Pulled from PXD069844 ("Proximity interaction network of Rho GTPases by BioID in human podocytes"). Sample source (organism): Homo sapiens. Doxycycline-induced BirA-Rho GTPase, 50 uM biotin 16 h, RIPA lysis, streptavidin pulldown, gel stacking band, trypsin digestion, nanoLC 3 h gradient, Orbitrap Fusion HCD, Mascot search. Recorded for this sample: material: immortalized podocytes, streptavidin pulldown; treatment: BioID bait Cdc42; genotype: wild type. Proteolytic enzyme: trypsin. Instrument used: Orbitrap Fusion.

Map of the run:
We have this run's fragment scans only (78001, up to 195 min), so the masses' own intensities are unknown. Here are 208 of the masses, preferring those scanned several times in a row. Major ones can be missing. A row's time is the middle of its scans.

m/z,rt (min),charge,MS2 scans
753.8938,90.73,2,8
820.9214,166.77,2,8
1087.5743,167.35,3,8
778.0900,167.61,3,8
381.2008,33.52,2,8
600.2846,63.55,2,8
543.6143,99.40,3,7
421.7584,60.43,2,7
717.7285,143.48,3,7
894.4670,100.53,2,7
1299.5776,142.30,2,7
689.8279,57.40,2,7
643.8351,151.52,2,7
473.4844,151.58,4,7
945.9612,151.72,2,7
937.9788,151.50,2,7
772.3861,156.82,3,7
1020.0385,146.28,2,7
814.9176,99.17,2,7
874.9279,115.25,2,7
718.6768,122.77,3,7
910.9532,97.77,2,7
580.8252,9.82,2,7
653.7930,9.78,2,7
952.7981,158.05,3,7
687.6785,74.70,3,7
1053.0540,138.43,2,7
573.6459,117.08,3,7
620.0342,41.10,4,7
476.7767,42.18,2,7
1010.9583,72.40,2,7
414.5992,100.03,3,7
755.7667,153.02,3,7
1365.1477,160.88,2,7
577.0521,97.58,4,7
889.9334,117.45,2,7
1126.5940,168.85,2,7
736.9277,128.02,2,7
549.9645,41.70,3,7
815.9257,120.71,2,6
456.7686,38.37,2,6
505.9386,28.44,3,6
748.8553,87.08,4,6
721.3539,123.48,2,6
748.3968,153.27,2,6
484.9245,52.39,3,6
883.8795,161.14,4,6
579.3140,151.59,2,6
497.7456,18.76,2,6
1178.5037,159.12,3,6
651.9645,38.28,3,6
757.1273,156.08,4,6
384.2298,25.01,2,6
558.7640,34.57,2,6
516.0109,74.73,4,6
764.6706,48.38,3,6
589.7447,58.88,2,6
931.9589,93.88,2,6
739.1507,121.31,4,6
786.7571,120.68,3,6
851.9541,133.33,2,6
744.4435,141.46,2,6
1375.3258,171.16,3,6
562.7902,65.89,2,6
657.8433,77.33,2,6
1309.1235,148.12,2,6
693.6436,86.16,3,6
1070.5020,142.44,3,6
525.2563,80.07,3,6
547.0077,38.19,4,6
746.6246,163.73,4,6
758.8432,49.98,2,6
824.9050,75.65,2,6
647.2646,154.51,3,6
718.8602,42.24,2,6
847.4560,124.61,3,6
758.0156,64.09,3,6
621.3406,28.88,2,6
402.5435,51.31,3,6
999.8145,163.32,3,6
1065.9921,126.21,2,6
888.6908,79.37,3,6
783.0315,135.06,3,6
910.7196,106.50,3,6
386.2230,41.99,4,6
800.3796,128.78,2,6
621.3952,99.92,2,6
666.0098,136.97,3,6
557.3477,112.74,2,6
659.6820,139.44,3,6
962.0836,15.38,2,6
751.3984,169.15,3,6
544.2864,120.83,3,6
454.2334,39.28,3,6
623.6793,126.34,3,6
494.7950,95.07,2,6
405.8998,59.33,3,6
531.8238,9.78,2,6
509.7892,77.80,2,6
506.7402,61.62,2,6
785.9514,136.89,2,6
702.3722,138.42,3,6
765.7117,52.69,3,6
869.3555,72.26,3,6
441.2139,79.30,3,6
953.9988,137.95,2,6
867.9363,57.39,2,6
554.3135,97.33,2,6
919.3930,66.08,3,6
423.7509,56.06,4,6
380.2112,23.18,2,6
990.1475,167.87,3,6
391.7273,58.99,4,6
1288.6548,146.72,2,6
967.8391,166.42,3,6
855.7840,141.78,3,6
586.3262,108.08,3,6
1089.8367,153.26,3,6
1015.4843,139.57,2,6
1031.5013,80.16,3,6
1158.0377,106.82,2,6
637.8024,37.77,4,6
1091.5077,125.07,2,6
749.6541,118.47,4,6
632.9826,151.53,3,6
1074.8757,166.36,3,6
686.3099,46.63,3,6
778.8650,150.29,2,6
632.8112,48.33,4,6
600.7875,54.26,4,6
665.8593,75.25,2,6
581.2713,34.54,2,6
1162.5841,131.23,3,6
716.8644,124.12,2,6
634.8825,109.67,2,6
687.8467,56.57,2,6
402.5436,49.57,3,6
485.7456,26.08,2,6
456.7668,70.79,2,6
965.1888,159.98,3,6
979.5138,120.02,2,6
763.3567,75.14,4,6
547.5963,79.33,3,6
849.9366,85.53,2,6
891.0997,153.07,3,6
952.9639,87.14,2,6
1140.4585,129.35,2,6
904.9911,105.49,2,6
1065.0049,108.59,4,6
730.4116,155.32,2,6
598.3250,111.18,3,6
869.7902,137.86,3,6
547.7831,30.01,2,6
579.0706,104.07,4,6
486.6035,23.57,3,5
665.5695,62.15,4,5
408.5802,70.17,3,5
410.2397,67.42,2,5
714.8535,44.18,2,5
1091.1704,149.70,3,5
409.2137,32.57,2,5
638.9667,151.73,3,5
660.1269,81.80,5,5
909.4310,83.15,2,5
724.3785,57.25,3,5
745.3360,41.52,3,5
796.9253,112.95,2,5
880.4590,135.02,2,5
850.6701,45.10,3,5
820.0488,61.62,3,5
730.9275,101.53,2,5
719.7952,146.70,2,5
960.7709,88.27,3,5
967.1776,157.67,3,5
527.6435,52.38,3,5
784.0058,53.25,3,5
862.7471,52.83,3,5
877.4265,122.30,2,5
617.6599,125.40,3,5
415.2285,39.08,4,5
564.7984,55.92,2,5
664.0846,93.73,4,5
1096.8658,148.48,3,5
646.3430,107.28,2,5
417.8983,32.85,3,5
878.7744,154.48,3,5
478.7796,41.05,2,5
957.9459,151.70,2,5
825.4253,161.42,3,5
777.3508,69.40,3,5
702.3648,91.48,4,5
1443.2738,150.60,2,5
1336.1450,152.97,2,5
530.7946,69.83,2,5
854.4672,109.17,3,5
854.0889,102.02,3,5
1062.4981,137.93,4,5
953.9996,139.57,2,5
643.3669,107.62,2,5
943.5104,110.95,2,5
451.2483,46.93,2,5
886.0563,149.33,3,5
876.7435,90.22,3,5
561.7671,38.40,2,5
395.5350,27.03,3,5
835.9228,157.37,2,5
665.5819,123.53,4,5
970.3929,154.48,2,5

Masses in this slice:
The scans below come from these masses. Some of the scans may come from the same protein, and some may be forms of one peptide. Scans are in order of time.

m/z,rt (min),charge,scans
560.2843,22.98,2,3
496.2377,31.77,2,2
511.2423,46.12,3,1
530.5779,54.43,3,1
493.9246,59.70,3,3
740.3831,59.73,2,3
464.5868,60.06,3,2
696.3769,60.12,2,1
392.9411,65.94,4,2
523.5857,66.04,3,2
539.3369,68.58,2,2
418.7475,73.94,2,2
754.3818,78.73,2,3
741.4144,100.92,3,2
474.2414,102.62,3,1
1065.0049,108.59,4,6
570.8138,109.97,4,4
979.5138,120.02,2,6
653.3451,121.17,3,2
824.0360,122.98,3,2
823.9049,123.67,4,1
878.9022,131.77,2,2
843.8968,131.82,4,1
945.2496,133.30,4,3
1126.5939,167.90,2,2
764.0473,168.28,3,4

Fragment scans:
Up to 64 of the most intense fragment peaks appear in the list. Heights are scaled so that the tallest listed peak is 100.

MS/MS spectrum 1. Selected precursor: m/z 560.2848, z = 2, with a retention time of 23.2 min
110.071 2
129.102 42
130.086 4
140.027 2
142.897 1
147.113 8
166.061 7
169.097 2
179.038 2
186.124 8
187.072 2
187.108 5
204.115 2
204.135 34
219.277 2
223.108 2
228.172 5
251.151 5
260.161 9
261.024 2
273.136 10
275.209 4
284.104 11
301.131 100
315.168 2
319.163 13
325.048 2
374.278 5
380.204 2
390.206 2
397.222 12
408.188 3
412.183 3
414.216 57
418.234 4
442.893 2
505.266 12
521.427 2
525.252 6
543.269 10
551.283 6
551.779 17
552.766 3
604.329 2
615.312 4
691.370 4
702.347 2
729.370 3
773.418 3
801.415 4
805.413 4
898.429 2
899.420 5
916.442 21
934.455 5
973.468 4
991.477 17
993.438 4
Matched peaks: 129.102: y1-H2O, 130.086: y1-NH3, 147.113: y1, 169.097: b2-NH3, 186.124: b2, 187.108: y2-NH3, 204.135: y2, 315.168: b3, 319.163: y3, 412.183: b4-NH3, 418.234: y4, 505.266: y5, 551.283: precursor-H2O(2+), 551.779: precursor-NH3(2+), 604.329: y6, 615.312: b6, 691.370: y7, 702.347: b7, 773.418: a8, 801.415: b8, 805.413: y8, 898.429: b9-H2O, 899.420: b9-NH3, 916.442: b9, 934.455: y9, 973.468: b10, 991.477: y10
Rank 1: KGENSVSVDGK (high, 99%)

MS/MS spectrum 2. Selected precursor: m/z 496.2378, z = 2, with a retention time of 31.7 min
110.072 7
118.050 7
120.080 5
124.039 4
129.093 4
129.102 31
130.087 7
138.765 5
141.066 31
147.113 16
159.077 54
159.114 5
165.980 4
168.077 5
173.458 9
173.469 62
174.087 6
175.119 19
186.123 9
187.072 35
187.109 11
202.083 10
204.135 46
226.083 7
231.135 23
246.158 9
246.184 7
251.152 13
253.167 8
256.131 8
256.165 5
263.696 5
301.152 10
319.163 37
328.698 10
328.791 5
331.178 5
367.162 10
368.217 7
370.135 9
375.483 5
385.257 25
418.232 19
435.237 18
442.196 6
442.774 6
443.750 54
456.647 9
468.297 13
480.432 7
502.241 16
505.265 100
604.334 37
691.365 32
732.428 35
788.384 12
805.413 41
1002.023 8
Against scan 1, this peptide measures about 128.09 Da lighter. Recurring here: that scan's y1, y2, y3, y4, y5, y6, y7 and y8. Shifted by that mass: that scan's b3 to 187.072 (b2 here).
Matched peaks: 129.102: y1-H2O, 130.087: y1-NH3, 147.113: y1, 159.077: a2, 174.087: int. NS-CO, 186.123: y2-H2O, 187.072: b2, 187.109: y2-NH3, 202.083: int. NS, 204.135: y2, 301.152: y3-H2O, 319.163: y3, 370.135: b4-H2O, 418.232: y4, 505.265: y5, 604.334: y6, 691.365: y7, 788.384: y8-NH3, 805.413: y8
Rank 1: GENSVSVDGK (high, 99%)

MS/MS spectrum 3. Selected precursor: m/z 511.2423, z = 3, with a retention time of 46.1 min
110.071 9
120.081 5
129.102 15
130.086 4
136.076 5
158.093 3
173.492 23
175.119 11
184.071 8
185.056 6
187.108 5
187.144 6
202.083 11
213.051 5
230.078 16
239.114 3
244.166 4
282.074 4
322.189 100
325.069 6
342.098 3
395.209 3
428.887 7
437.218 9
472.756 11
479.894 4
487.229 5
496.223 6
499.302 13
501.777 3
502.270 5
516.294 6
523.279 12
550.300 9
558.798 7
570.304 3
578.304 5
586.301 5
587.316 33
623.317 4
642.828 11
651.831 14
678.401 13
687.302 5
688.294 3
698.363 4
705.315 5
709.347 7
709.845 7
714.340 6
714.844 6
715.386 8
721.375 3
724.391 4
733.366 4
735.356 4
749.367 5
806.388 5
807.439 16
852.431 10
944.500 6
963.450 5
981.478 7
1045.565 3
Matched peaks: 110.071: H immonium, 120.081: F immonium, 158.093: y1-NH3, 175.119: y1, 202.083: a2, 213.051: b2-NH3, 230.078: b2, 239.114: int. TH, 322.189: y2, 342.098: b3-NH3, 395.209: int. HEK, 437.218: y3, 472.756: y7(2+), 523.279: y8(2+), 550.300: y4, 558.798: y9(2+), 578.304: y10-H2O(2+), 587.316: y10(2+), 642.828: y11-H2O(2+), 651.831: y11(2+), 678.401: y5, 709.347: y12(2+), 709.845: y12(2+) isotope, 807.439: y6, 944.500: y7, 1045.565: y8
Rank 1: NDEGATHEKLDFR (high, 99%)

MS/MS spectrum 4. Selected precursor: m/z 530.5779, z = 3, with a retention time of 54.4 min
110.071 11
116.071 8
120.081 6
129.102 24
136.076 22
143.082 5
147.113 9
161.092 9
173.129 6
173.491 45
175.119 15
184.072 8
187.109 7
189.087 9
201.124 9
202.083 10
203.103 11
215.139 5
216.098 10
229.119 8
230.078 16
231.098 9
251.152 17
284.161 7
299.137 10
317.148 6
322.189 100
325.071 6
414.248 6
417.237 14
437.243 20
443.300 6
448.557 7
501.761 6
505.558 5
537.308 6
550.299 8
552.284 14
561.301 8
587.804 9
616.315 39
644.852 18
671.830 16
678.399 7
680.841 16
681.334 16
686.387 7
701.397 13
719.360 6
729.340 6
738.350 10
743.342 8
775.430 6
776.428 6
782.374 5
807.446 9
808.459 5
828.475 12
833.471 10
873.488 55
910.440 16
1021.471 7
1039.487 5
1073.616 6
Matched peaks: no assignments
Rank 1: none found

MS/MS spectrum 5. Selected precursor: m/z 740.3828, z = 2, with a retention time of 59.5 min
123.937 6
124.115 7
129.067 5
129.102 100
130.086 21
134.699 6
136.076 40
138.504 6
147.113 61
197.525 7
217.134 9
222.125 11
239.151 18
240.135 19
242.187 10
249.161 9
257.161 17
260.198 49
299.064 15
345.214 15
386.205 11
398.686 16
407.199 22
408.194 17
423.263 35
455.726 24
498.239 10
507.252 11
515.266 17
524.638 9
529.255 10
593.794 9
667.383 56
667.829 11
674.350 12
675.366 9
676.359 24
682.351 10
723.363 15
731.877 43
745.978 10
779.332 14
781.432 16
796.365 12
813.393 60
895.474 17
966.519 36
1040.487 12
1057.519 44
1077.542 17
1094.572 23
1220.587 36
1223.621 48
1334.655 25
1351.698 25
Matched peaks: 129.102: y1-H2O, 130.086: y1-NH3, 136.076: Y immonium, 147.113: y1, 239.151: b2-H2O, 240.135: b2-NH3, 242.187: y2-H2O, 257.161: b2, 260.198: y2, 386.205: b3, 398.686: b7-NH3(2+), 407.199: b7(2+), 408.194: int. PFY, 423.263: y3, 455.726: b8(2+), 529.255: b9(2+), 667.383: y5, 667.829: y11-NH3(2+), 731.877: precursor-NH3(2+), 781.432: y6, 796.365: b7-NH3, 813.393: b7, 895.474: y7, 966.519: y8, 1040.487: b9-NH3, 1057.519: b9, 1077.542: y9-NH3, 1094.572: y9, 1220.587: b10, 1223.621: y10, 1334.655: y11-NH3, 1351.698: y11
Rank 1: KQEQANNPFYIK (high, 99%)

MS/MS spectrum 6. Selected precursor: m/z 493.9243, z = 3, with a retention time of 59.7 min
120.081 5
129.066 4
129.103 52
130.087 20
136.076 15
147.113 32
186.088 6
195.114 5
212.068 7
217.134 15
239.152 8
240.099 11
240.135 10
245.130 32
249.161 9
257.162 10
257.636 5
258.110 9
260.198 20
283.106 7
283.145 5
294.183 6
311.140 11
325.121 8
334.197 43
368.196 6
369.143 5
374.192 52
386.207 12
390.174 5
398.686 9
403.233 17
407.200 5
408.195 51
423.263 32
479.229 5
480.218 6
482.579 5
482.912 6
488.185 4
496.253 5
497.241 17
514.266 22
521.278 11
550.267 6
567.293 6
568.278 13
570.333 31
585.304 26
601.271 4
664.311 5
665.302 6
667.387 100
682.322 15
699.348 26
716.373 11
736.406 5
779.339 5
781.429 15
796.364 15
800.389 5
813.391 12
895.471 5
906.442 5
The same neutral mass as scan 5, at another charge and at about the same time. Recurring here: that scan's b7, b7(2+), y1, y2, y3, y5, y6 and y7.
Matched peaks: 120.081: F immonium, 129.103: y1-H2O, 130.087: y1-NH3, 136.076: Y immonium, 147.113: y1, 186.088: int. AN, 217.134: int. PF-CO, 239.152: b2-H2O, 240.099: int. QE-H2O, 240.135: b2-NH3, 245.130: int. PF, 257.162: b2, 257.636: b4(2+), 258.110: int. QE, 260.198: y2, 283.145: int. FY-CO, 311.140: int. FY, 334.197: y5(2+), 368.196: b3-H2O, 386.207: b3, 398.686: b7-NH3(2+), 407.200: b7(2+), 408.195: int. PFY, 423.263: y3, 496.253: b4-H2O, 497.241: b4-NH3, 514.266: b4, 521.278: int. PFYI, 567.293: b5-H2O, 568.278: b5-NH3, 570.333: y4, 585.304: b5, 667.387: y5, 682.322: b6-NH3, 699.348: b6, 781.429: y6, 796.364: b7-NH3, 813.391: b7, 895.471: y7
Rank 1: KQEQANNPFYIK (high, 99%)

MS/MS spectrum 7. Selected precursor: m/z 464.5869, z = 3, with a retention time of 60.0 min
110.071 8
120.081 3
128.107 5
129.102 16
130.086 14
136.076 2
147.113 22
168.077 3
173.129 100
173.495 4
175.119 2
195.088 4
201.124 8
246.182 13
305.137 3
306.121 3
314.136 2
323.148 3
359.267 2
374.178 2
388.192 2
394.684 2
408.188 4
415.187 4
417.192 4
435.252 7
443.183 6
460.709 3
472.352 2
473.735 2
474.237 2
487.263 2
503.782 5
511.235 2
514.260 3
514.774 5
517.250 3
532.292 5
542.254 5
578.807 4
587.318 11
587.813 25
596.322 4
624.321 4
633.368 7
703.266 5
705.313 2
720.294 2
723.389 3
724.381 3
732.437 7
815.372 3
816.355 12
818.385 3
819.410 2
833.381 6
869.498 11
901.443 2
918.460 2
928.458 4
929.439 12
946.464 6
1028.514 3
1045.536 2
Matched peaks: 110.071: H immonium, 129.102: y1-H2O, 130.086: y1-NH3, 147.113: y1, 173.129: a2, 195.088: int. GH, 201.124: b2, 246.182: y2, 323.148: int. QGH, 359.267: y3, 374.178: int. VC(+58.01)L, 388.192: int. C(+58.01)LL, 435.252: y7(2+), 460.709: b8(2+), 472.352: y4, 487.263: int. VC(+58.01)LL, 503.782: y8(2+), 511.235: int. HVC(+58.01)L, 517.250: b9(2+), 532.292: y9(2+), 587.813: y10-NH3(2+), 596.322: y10(2+), 633.368: y5, 732.437: y6, 869.498: y7
Rank 1: SIQGHHVC(+58.01)LLVK (high, 99%)

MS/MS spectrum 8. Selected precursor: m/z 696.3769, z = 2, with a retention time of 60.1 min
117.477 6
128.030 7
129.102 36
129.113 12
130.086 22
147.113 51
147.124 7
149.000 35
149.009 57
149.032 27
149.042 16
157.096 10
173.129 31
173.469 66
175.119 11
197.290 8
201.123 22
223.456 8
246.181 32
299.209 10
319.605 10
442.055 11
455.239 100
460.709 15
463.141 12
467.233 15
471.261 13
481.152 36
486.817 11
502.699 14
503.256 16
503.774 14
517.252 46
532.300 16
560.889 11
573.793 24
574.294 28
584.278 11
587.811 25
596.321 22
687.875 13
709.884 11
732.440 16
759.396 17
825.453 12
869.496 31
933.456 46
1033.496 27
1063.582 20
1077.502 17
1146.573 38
The same neutral mass as scan 7, at another charge and at about the same time. The peaks in common include scan 7's b9(2+), y1, y2, y6, y7, y8(2+), y9(2+) and y10(2+).
Matched peaks: 129.102: y1-H2O, 130.086: y1-NH3, 147.113: y1, 173.129: a2, 201.123: b2, 246.181: y2, 460.709: b8(2+), 503.774: y8(2+), 517.252: b9(2+), 532.300: y9(2+), 573.793: b10(2+), 574.294: b10(2+) isotope, 587.811: y10-NH3(2+), 596.321: y10(2+), 687.875: precursor-NH3(2+), 732.440: y6, 759.396: b7, 869.496: y7, 1033.496: b9, 1063.582: y9, 1146.573: b10
Rank 1: SIQGHHVC(+58.01)LLVK (high, 99%)

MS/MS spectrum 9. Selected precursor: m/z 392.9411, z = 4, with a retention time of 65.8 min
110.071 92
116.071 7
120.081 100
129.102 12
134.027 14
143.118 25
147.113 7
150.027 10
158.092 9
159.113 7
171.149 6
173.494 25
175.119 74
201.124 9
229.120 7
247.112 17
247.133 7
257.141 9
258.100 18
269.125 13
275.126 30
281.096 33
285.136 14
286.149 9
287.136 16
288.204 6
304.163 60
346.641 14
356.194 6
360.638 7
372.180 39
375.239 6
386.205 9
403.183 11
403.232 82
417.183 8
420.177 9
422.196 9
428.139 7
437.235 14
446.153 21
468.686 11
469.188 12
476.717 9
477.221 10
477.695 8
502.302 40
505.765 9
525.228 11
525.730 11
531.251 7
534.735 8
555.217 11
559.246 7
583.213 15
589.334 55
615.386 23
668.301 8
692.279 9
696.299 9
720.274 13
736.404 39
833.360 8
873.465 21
Matched peaks: 110.071: H immonium, 120.081: F immonium, 158.092: y1-NH3, 175.119: y1, 201.124: int. VE-CO, 229.120: int. VE, 247.112: a2, 247.133: int. HH-CO, 257.141: int. FH-CO, 275.126: int. HH, 285.136: int. FH, 287.136: y2-NH3, 304.163: y2, 386.205: y3-NH3, 403.232: y3, 417.183: b6(2+), 422.196: int. FHH, 437.235: y7(2+), 446.153: int. C(+58.01)FH, 502.302: y4, 505.765: y8(2+), 525.228: b8-H2O(2+), 525.730: b8-H2O(2+) isotope, 583.213: int. C(+58.01)FHH, 589.334: y5, 668.301: a5, 696.299: b5, 736.404: y6, 833.360: b6, 873.465: y7
Rank 1: IC(+58.01)FHHHFSVVER (high, 99%)

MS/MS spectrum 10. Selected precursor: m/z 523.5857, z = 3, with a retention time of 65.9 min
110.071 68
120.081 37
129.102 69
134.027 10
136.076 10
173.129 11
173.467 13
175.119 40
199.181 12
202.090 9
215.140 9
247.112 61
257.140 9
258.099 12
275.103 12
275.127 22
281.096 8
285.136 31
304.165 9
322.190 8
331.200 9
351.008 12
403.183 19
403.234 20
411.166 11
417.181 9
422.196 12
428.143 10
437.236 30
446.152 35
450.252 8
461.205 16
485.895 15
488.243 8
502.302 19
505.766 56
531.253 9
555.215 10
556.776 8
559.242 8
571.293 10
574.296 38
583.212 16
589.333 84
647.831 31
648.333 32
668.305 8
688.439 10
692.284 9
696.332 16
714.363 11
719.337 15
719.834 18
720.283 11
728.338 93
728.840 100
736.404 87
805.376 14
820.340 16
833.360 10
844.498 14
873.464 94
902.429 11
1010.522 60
Same neutral mass as scan 9, in a different charge state and at about the same time. Recurring here: that scan's y2, y3, y4, y5, y6, y7, y7(2+) and y8(2+).
Matched peaks: 110.071: H immonium, 120.081: F immonium, 175.119: y1, 247.112: a2, 257.140: int. FH-CO, 275.127: int. HH, 285.136: int. FH, 304.165: y2, 403.234: y3, 417.181: b6(2+), 422.196: int. FHH, 437.236: y7(2+), 446.152: int. C(+58.01)FH, 485.895: y11(3+), 502.302: y4, 505.766: y8(2+), 559.242: b4, 574.296: y9(2+), 583.212: int. C(+58.01)FHH, 589.333: y5, 647.831: y10(2+), 648.333: y10(2+) isotope, 719.337: y11-H2O(2+), 719.834: y11-H2O(2+) isotope, 728.338: y11(2+), 728.840: y11(2+) isotope, 736.404: y6, 833.360: b6, 873.464: y7, 1010.522: y8
Rank 1: IC(+58.01)FHHHFSVVER (high, 99%)

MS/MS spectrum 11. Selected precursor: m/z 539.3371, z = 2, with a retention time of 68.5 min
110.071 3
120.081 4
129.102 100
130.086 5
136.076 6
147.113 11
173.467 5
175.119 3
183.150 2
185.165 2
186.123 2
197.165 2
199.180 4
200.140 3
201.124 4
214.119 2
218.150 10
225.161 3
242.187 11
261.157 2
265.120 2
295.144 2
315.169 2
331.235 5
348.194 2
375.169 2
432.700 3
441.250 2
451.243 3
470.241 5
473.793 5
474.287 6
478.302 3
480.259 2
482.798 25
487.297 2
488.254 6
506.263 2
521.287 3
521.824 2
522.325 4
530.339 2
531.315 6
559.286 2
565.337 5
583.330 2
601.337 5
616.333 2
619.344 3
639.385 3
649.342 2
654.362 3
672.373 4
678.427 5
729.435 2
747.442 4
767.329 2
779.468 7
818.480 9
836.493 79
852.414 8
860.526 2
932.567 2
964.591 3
Matched peaks: 120.081: F immonium, 129.102: y1-H2O, 130.086: y1-NH3, 147.113: y1, 186.123: int. KG, 200.140: y2-H2O, 201.124: y2-NH3, 218.150: y2, 225.161: b2-NH3, 242.187: b2, 331.235: y3, 348.194: int. LSF, 473.793: y9-H2O(2+), 474.287: y9-NH3(2+), 478.302: y4, 482.798: y9(2+), 530.339: precursor-H2O(2+), 565.337: y5, 678.427: y6, 729.435: b7-H2O, 747.442: b7, 779.468: y7, 818.480: y8-H2O, 836.493: y8, 860.526: b8, 964.591: y9
Rank 1: LKGTLSFIAK (high, 99%)

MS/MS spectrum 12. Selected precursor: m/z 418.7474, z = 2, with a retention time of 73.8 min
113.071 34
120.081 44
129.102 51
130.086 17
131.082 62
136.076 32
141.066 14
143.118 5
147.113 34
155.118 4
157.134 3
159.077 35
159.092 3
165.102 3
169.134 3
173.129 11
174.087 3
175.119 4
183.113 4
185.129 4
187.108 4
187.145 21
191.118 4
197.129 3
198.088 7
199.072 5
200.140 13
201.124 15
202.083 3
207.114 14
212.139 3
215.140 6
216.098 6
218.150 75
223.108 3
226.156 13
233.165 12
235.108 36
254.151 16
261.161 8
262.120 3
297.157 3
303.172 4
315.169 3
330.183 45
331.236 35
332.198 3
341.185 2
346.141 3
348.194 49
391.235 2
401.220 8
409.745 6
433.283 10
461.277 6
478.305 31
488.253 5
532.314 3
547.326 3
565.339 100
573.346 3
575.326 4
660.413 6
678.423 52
Against scan 11, the neutral mass is about 241.18 Da lighter. Recurring here: scan 11's y1, y2, y3, y4, y5 and y6.
Matched peaks: 120.081: F immonium, 129.102: y1-H2O, 130.086: y1-NH3, 131.082: a2, 141.066: b2-H2O, 147.113: y1, 157.134: int. IA-CO, 159.077: b2, 185.129: int. IA, 187.145: int. TL-CO, 197.129: int. TL-H2O, 200.140: y2-H2O, 201.124: y2-NH3, 207.114: int. SF-CO, 215.140: int. TL, 218.150: y2, 233.165: int. FI-CO, 235.108: int. SF, 254.151: b3-H2O, 261.161: int. FI, 330.183: int. LSF-H2O, 331.236: y3, 332.198: int. FIA, 341.185: b4-H2O, 348.194: int. LSF, 409.745: precursor-H2O(2+), 461.277: y4-NH3, 478.305: y4, 488.253: b5-H2O, 547.326: y5-H2O, 565.339: y5, 660.413: y6-H2O, 678.423: y6
Rank 1: GTLSFIAK (high, 99%)

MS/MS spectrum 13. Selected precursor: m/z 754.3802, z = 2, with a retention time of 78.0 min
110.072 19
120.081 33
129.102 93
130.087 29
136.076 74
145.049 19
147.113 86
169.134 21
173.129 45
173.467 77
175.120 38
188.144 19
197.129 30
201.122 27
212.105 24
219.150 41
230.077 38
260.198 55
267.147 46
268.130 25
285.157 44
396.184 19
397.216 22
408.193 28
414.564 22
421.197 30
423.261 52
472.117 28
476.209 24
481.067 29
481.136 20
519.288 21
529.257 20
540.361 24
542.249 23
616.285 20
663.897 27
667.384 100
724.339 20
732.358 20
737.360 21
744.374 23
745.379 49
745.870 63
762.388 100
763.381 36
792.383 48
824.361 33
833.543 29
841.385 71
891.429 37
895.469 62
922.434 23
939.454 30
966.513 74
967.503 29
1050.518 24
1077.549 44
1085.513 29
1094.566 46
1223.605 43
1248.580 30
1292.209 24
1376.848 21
Matched peaks: 120.081: F immonium, 129.102: a1, 130.087: y1-NH3, 136.076: Y immonium, 147.113: y1, 212.105: int. NP, 260.198: y2, 267.147: b2-H2O, 268.130: b2-NH3, 285.157: b2, 396.184: b3-H2O, 408.193: int. PFY, 421.197: b7(2+), 423.261: y3, 667.384: y5, 745.379: precursor-H2O(2+), 745.870: precursor-NH3(2+), 824.361: b7-NH3, 841.385: b7, 895.469: y7, 966.513: y8, 1077.549: y9-NH3, 1085.513: b9, 1094.566: y9, 1223.605: y10, 1248.580: b10
Rank 1: (+27.99)-KQEQANNPFYIK (low, 40%); else something else (low, 60%)

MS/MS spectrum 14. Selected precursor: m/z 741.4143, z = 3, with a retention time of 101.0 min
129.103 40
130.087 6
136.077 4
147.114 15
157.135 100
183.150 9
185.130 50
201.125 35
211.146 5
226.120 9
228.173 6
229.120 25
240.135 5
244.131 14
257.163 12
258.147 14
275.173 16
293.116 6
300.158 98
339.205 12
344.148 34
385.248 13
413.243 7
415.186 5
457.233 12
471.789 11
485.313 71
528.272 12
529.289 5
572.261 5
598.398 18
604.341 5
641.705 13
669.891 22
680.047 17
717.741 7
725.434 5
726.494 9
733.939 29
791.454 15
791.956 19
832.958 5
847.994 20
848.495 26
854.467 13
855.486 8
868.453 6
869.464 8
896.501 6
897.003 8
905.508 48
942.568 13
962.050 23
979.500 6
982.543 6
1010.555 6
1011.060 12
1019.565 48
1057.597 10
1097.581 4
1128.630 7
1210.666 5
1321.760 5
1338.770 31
Matched peaks: 129.103: y1-H2O, 130.087: y1-NH3, 147.114: y1, 157.135: a2, 183.150: int. PL-CO, 185.130: b2, 201.125: int. LD-CO, 211.146: int. PL, 229.120: int. LD, 244.131: int. DK, 257.163: y2-H2O, 258.147: y2-NH3, 275.173: y2, 300.158: b3, 339.205: int. PIQ, 344.148: int. DID, 385.248: a4, 413.243: b4, 457.233: int. LDID, 471.789: y8(2+), 485.313: y4, 528.272: b5, 598.398: y5, 641.705: y17(3+), 669.891: y12(2+), 680.047: y18(3+), 717.741: y19(3+), 726.494: y6, 733.939: y13(2+), 791.454: y14(2+), 791.956: y14(2+) isotope, 847.994: y15(2+), 848.495: y15(2+) isotope, 896.501: y16-H2O(2+), 897.003: y16-NH3(2+), 905.508: y16(2+), 942.568: y8, 962.050: y17(2+), 1010.555: y18-H2O(2+), 1011.060: y18-NH3(2+), 1019.565: y18(2+), 1057.597: y9, 1128.630: y10, 1338.770: y12
Rank 1: ALDIDLDKPLADSEKLPIQK (high, 99%)

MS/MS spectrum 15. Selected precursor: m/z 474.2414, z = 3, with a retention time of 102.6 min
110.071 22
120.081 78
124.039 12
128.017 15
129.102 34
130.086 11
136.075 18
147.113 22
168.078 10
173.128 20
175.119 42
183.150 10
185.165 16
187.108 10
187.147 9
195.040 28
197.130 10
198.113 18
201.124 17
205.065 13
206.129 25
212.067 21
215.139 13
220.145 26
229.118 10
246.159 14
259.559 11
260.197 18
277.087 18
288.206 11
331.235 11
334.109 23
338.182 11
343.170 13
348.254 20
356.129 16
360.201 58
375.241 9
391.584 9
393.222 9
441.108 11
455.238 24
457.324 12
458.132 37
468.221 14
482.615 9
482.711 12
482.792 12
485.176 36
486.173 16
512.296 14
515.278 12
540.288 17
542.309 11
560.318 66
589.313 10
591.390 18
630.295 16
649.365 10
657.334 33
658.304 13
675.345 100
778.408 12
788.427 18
Matched peaks: 175.119: y1, 205.065: b2, 246.159: y2, 334.109: b3, 343.170: y3-NH3, 360.201: y3, 455.238: y12(3+), 542.309: y5-H2O, 560.318: y5, 657.334: y6-H2O, 675.345: y6, 788.427: y7
Rank 1: GM(+15.99)ELSVLDSLNAR (high, 99%)

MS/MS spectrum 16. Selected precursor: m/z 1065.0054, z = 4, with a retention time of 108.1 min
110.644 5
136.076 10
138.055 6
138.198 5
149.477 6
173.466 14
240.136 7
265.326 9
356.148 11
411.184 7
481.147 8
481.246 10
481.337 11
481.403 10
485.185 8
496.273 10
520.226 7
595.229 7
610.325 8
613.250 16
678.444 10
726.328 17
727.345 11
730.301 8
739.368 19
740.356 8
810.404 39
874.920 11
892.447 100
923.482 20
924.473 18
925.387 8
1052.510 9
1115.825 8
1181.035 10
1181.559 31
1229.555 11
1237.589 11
Matched peaks: 136.076: Y immonium, 240.136: b2-NH3, 356.148: int. PEE, 496.273: y4, 610.325: y5, 613.250: int. PEEEQ, 739.368: y6, 810.404: y7, 874.920: b18(2+), 892.447: y16(2+), 923.482: y8, 1052.510: b11, 1181.035: b23(2+), 1181.559: b12, 1237.589: b24(2+)
Rank 1: KQPPGSEEAAGEPVQN(+0.98)GAPEEEQLPPESSYSLLAENSYVK (fairly high, 85%); else something else (very low, 15%)

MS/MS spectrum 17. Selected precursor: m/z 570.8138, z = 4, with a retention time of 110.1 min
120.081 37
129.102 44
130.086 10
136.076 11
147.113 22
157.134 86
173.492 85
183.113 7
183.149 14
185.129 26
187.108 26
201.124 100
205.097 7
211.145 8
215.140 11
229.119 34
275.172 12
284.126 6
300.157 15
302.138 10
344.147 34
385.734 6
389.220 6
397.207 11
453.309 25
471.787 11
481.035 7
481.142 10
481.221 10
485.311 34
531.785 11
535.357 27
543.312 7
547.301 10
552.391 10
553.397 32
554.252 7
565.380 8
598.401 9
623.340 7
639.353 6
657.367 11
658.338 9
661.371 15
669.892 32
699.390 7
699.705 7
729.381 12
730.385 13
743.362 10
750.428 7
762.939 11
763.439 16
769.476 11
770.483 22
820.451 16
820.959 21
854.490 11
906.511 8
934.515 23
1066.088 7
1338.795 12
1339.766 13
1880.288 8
Compared with scan 14, this peptide measures about 58.01 Da heavier. Shared peaks include that scan's b2, b3, y1, y2, y4, y5, y8(2+) and y12(2+). Shifted by that mass, divided by the ion's charge: scan 14's y13(2+) to 762.939, y14(2+) to 820.451, y16(2+) to 934.515.
Matched peaks: 129.102: y1-H2O, 130.086: y1-NH3, 147.113: y1, 157.134: a2, 185.129: b2, 275.172: y2, 300.157: b3, 344.147: int. DID, 397.207: int. PLAD, 471.787: y8(2+), 485.311: y4, 547.301: y14(3+), 598.401: y5, 623.340: y16(3+), 661.371: y12-NH3(2+), 669.892: y12(2+), 762.939: y13(2+), 763.439: y13(2+) isotope, 820.451: y14(2+), 820.959: y14(2+) isotope, 934.515: y16(2+)
Rank 1: ALDIDLDK(+58.01)PLADSEKLPIQK (medium, 75%); else something else (very low, 25%)

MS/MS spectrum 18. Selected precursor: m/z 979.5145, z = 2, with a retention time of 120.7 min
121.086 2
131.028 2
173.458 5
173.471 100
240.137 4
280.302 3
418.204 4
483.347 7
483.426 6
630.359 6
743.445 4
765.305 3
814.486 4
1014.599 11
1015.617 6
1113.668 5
Matched peaks: 240.137: b3-H2O, 418.204: y3, 630.359: y5, 743.445: y6, 814.486: y7, 1014.599: y9, 1113.668: y10
Rank 1: GSLQEDSQVTVAIVLENR (fairly high, 90%)

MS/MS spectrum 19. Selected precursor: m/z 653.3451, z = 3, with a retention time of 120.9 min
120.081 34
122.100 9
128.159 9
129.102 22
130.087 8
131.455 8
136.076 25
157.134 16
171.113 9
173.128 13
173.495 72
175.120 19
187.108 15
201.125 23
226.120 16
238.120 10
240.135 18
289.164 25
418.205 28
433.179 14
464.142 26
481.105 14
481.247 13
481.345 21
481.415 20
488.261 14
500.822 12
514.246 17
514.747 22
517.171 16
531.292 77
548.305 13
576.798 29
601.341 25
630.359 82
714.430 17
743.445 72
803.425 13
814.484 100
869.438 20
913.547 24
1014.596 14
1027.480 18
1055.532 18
Same neutral mass as scan 18, in a different charge state and at about the same time. Shared peaks include that scan's y3, y5, y6, y7 and y9.
Matched peaks: 171.113: int. VA, 173.128: int. SL-CO, 175.120: y1, 201.125: int. SL, 240.135: b3-H2O, 289.164: y2, 418.205: y3, 531.292: y4, 630.359: y5, 743.445: y6, 814.484: y7, 913.547: y8, 1014.596: y9, 1027.480: b10-H2O
Rank 1: GSLQEDSQVTVAIVLENR (high, 99%)

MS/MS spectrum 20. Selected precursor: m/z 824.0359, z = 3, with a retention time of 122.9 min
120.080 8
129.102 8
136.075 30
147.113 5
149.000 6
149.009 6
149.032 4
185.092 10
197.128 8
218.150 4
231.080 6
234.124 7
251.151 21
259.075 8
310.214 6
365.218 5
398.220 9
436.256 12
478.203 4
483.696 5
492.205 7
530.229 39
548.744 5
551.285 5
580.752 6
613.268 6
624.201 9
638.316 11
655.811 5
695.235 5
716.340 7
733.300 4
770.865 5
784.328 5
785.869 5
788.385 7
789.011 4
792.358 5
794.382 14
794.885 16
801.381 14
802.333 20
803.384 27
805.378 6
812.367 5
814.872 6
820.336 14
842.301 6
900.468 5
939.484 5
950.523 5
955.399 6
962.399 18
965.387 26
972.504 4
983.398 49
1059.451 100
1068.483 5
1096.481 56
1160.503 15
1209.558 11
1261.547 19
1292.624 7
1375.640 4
Matched peaks: 120.080: F immonium, 129.102: y1-H2O, 136.075: Y immonium, 147.113: y1, 218.150: y2, 231.080: int. PC(+58.01)-CO, 234.124: b4-H2O(2+), 251.151: b2, 259.075: int. PC(+58.01), 365.218: y3, 398.220: b3, 436.256: y4, 492.205: b8(2+), 530.229: y9(2+), 548.744: b9(2+), 551.285: y5, 580.752: y10(2+), 624.201: int. PC(+58.01)YSD, 638.316: y6, 655.811: b11(2+), 695.235: int. PC(+58.01)YSDA, 733.300: b6, 801.381: y7, 820.336: b7, 955.399: a8, 962.399: y8, 965.387: b8-H2O, 983.398: b8, 1059.451: y9, 1068.483: a9, 1096.481: b9, 1160.503: y10, 1209.558: b10, 1261.547: y11
Rank 1: LHFSC(+58.01)SSYLITTPC(+58.01)YSDAFAK (high, 99%)

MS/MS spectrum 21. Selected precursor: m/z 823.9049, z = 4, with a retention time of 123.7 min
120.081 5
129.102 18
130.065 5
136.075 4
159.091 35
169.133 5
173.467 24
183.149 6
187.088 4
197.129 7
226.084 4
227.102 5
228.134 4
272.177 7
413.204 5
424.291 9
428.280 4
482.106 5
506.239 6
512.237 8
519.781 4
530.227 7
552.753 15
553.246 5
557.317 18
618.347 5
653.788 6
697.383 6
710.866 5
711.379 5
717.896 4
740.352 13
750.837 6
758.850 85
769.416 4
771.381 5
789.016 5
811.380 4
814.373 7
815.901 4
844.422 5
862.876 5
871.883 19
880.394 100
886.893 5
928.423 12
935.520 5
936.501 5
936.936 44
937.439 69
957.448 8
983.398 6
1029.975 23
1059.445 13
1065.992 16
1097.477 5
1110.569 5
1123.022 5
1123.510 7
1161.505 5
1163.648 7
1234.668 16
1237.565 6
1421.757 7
Matched peaks: 159.091: W immonium, 169.133: int. VP-CO, 197.129: int. VP, 227.102: int. PE, 228.134: int. IN, 272.177: y2, 413.204: int. PLSD, 424.291: b4, 428.280: y3, 506.239: y13(3+), 512.237: int. PEGLD, 530.227: int. EDER, 552.753: y9(2+), 557.317: y4, 653.788: y11(2+), 710.866: b13(2+), 758.850: y13(2+), 814.373: y14-H2O(2+), 871.883: y15-NH3(2+), 880.394: y15(2+), 928.423: y16-NH3(2+), 935.520: b9, 936.936: y16(2+), 937.439: y16(2+) isotope, 1029.975: y17(2+), 1123.022: y19(2+), 1163.648: b11, 1234.668: b12
Rank 1: KVPVPEGLDLDAWINEPLSDSESEDERPR (fairly high, 90%)

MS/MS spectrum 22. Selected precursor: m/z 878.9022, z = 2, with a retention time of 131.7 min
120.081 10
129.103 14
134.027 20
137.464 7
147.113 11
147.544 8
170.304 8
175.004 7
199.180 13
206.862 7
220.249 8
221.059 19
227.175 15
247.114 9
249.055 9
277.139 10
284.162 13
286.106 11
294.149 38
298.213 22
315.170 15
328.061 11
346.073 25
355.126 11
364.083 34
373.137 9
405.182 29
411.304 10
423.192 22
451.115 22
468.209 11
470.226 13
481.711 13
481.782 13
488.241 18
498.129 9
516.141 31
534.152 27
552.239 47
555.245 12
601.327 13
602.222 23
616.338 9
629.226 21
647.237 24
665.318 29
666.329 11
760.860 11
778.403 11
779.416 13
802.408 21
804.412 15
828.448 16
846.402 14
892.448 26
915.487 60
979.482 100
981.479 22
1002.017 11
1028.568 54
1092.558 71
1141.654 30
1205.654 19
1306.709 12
Matched peaks: 129.103: y1-H2O, 134.027: a1, 147.113: y1, 199.180: int. LL-CO, 221.059: a2, 227.175: int. LL, 249.055: b2, 294.149: y2, 315.170: int. LSN, 346.073: b3-H2O, 364.083: b3, 405.182: y3-H2O, 423.192: y3, 451.115: b4, 534.152: b5-H2O, 552.239: y4, 647.237: b6-H2O, 665.318: y5, 778.403: y6, 828.448: y7-CH4SO, 892.448: y7, 915.487: y8-CH4SO, 979.482: y8, 1028.568: y9-CH4SO, 1092.558: y9, 1141.654: y10-CH4SO, 1205.654: y10, 1306.709: y11
Rank 1: C(+58.01)SDSTLLSNLLEEM(+15.99)K (high, 99%)

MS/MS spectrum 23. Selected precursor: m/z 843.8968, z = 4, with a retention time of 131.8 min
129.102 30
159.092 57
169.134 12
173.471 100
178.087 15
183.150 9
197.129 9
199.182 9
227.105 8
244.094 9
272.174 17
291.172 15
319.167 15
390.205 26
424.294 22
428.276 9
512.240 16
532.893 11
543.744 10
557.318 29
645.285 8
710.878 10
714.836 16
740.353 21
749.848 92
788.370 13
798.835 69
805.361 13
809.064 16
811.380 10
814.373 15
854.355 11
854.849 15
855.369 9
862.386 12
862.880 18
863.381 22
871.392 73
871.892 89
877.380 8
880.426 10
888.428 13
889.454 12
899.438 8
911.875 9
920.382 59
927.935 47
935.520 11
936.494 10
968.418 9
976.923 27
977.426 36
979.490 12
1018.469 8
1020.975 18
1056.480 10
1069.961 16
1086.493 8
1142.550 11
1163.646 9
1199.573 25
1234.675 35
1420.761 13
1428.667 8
Against scan 21, this peptide measures about 79.97 Da heavier. The peaks in common include that scan's b4, b9, b11, b12, b13(2+), y2, y3 and y4. Shifted by that mass, divided by the ion's charge: scan 21's y13(2+) to 798.835, y13(3+) to 532.893, y15(2+) to 920.382, y16(2+) to 976.923, y17(2+) to 1069.961.
Matched peaks: 159.092: W immonium, 169.134: int. VP-CO, 197.129: int. VP, 227.105: int. PE, 244.094: int. NE, 272.174: y2, 424.294: b4, 428.276: y3, 512.240: int. PEGLD, 532.893: y13(3+), 543.744: y9-H3PO4(2+), 557.318: y4, 710.878: b13(2+), 749.848: y13-H3PO4(2+), 798.835: y13(2+), 814.373: y14-H3PO4(2+), 854.355: y14-H2O(2+), 854.849: y14-NH3(2+), 871.392: y7-NH3, 888.428: y7, 911.875: y15-NH3(2+), 920.382: y15(2+), 927.935: y16-H3PO4(2+), 935.520: b9, 968.418: y16-NH3(2+), 976.923: y16(2+), 977.426: y16(2+) isotope, 1020.975: y17-H3PO4(2+), 1069.961: y17(2+), 1086.493: y9-H3PO4, 1163.646: b11, 1234.675: b12, 1420.761: b13
Rank 1: KVPVPEGLDLDAWINEPLSDS(+79.97)ESEDERPR (medium, 75%); else KVPVPEGLDLDAWINEPLSDSES(+79.97)EDERPR (very low, 10%); else something else (very low, 15%)
Positional isomers that this scan does not fully resolve.

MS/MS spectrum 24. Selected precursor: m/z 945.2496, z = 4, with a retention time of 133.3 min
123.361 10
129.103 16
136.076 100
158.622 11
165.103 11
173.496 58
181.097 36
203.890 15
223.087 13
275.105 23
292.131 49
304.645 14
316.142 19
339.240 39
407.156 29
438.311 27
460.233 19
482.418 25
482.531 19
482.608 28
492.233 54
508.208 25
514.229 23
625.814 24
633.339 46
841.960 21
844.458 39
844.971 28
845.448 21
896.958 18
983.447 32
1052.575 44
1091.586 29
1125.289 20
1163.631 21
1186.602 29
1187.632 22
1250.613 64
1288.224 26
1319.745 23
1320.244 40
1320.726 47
Matched peaks: 129.103: y1-H2O, 136.076: Y immonium, 275.105: b2-NH3, 292.131: b2, 339.240: int. PLK, 407.156: b3, 438.311: int. VPLK, 460.233: y8-CH4SO(2+), 492.233: y8(2+), 508.208: b4, 514.229: b9(2+), 625.814: y11(2+), 633.339: int. PGVEHI, 844.458: y15(2+), 983.447: y8, 1163.631: y21-NH3(2+), 1250.613: y11, 1319.745: y24(2+), 1320.244: y24(2+) isotope
Rank 1: YQDTPGVEHIPVVQIDLSVPLKVPGLPM(+15.99)SDQYVK (low, 60%); else something else (low, 40%)

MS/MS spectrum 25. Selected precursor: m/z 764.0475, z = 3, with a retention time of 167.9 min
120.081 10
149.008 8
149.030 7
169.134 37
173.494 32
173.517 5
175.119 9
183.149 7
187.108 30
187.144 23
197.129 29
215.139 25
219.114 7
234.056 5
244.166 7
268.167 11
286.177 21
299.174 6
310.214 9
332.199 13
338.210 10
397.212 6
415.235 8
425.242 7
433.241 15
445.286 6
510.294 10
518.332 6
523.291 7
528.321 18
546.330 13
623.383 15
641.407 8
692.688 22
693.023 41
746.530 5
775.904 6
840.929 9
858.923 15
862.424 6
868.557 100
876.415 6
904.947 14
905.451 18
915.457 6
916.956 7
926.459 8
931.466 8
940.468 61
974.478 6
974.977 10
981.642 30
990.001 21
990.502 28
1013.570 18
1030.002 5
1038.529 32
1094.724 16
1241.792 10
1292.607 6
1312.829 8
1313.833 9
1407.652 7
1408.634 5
Matched peaks: 120.081: F immonium, 187.108: a2, 244.166: y2, 268.167: int. PVA, 332.199: int. ALF, 397.212: int. PVAE, 692.688: y20(3+), 693.023: y20(3+) isotope, 775.904: y15(2+), 904.947: y17(2+), 905.451: y8, 926.459: b9, 931.466: y18-H2O(2+), 940.468: y18(2+), 990.001: y19(2+), 990.502: y19(2+) isotope, 1038.529: y20(2+)
Rank 1: DVPVAEEVSALFAGELNPVAPK with a calcium ion in place of two protons (+37.947 Da); the site is not settled (low, 40%); else something else (low, 60%)

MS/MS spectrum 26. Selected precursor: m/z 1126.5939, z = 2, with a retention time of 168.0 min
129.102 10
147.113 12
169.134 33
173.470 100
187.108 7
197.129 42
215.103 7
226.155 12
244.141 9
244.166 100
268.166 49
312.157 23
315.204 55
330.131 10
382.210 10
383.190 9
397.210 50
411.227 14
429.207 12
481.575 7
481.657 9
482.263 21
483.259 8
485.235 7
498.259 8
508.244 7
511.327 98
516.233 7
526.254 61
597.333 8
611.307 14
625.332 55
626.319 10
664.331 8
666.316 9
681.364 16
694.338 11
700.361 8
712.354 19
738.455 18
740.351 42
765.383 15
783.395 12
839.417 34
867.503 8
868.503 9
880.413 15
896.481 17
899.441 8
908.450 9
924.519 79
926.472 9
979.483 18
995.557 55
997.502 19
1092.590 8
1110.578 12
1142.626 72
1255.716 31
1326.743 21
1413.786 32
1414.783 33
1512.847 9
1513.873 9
Matched peaks: 129.102: y1-H2O, 147.113: y1, 169.134: int. VP-CO, 187.108: a2, 197.129: int. VP, 215.103: b2, 226.155: y2-H2O, 244.166: y2, 268.166: int. PVA, 312.157: b3, 315.204: y3, 330.131: int. AEE, 382.210: int. NPVA, 397.210: int. PVAE, 411.227: b4, 482.263: b5, 511.327: y5, 526.254: int. PVAEE, 611.307: b6, 712.354: a7, 738.455: y7, 740.351: b7, 839.417: b8, 867.503: y8, 868.503: y8 isotope, 908.450: b9-H2O, 924.519: y9, 979.483: b10-H2O, 995.557: y10, 997.502: b10, 1110.578: b11, 1142.626: y11, 1255.716: y12, 1326.743: y13, 1413.786: y14, 1414.783: y14 isotope, 1512.847: y15
Rank 1: DVPVAEEVSALFAGELNPVAPK (high, 99%)

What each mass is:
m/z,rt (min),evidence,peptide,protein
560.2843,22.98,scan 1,KGENSVSVDGK,AP3D1
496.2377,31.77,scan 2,GENSVSVDGK,AP3D1
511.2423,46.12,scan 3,NDEGATHEKLDFR,AP3D1
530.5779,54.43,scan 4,unknown,-
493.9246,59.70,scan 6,KQEQANNPFYIK,AP3D1
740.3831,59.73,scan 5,KQEQANNPFYIK,AP3D1
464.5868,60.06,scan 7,SIQGHHVC(+58.01)LLVK,AP3D1
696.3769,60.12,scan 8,SIQGHHVC(+58.01)LLVK,AP3D1
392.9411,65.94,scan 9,IC(+58.01)FHHHFSVVER,AP3D1
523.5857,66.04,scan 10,IC(+58.01)FHHHFSVVER,AP3D1
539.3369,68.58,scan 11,LKGTLSFIAK,AP3D1
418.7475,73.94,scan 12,GTLSFIAK,AP3D1
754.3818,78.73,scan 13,(+27.99)-KQEQANNPFYIK (only a guess),"AP3D1, if the peptide is right"
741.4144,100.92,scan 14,ALDIDLDKPLADSEKLPIQK,AP3D1
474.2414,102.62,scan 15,GM(+15.99)ELSVLDSLNAR,AP3D1
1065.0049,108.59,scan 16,KQPPGSEEAAGEPVQN(+0.98)GAPEEEQLPPESSYSLLAENSYVK,AP3D1
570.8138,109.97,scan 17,ALDIDLDK(+58.01)PLADSEKLPIQK (uncertain),"AP3D1, if the peptide is right"
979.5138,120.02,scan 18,GSLQEDSQVTVAIVLENR,AP3D1
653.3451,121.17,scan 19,GSLQEDSQVTVAIVLENR,AP3D1
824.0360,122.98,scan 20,LHFSC(+58.01)SSYLITTPC(+58.01)YSDAFAK,AP3D1
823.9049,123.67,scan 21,KVPVPEGLDLDAWINEPLSDSESEDERPR,AP3D1
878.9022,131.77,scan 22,C(+58.01)SDSTLLSNLLEEM(+15.99)K,AP3D1
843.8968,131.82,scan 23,KVPVPEGLDLDAWINEPLSDS(+79.97)ESEDERPR (site uncertain),AP3D1
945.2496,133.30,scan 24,YQDTPGVEHIPVVQIDLSVPLKVPGLPM(+15.99)SDQYVK (uncertain),"AP3D1, if the peptide is right"
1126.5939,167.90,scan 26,DVPVAEEVSALFAGELNPVAPK,AP3D1
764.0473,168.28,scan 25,DVPVAEEVSALFAGELNPVAPK with a calcium ion in place of two protons (+37.947 Da) (unlocalised) (only a guess),"AP3D1, if the peptide is right"

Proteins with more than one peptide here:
- Scans 1, 2, 3, 5, 6, 7, 8, 9, 10, 11, 12, 14, 15, 16, 18, 19, 20, 21, 22, 23 and 26: 16 peptides of AP-3 complex subunit delta-1 (AP3D1, O14617). These scans cover residues 589-610, 614-642, 673-684, 801-820, 893-932, 939-956, 963-975, 1017-1060, 1088-1099 and 1110-1147 of its 1153 residues. Scans 13, 17, 24 and 25 may belong here too.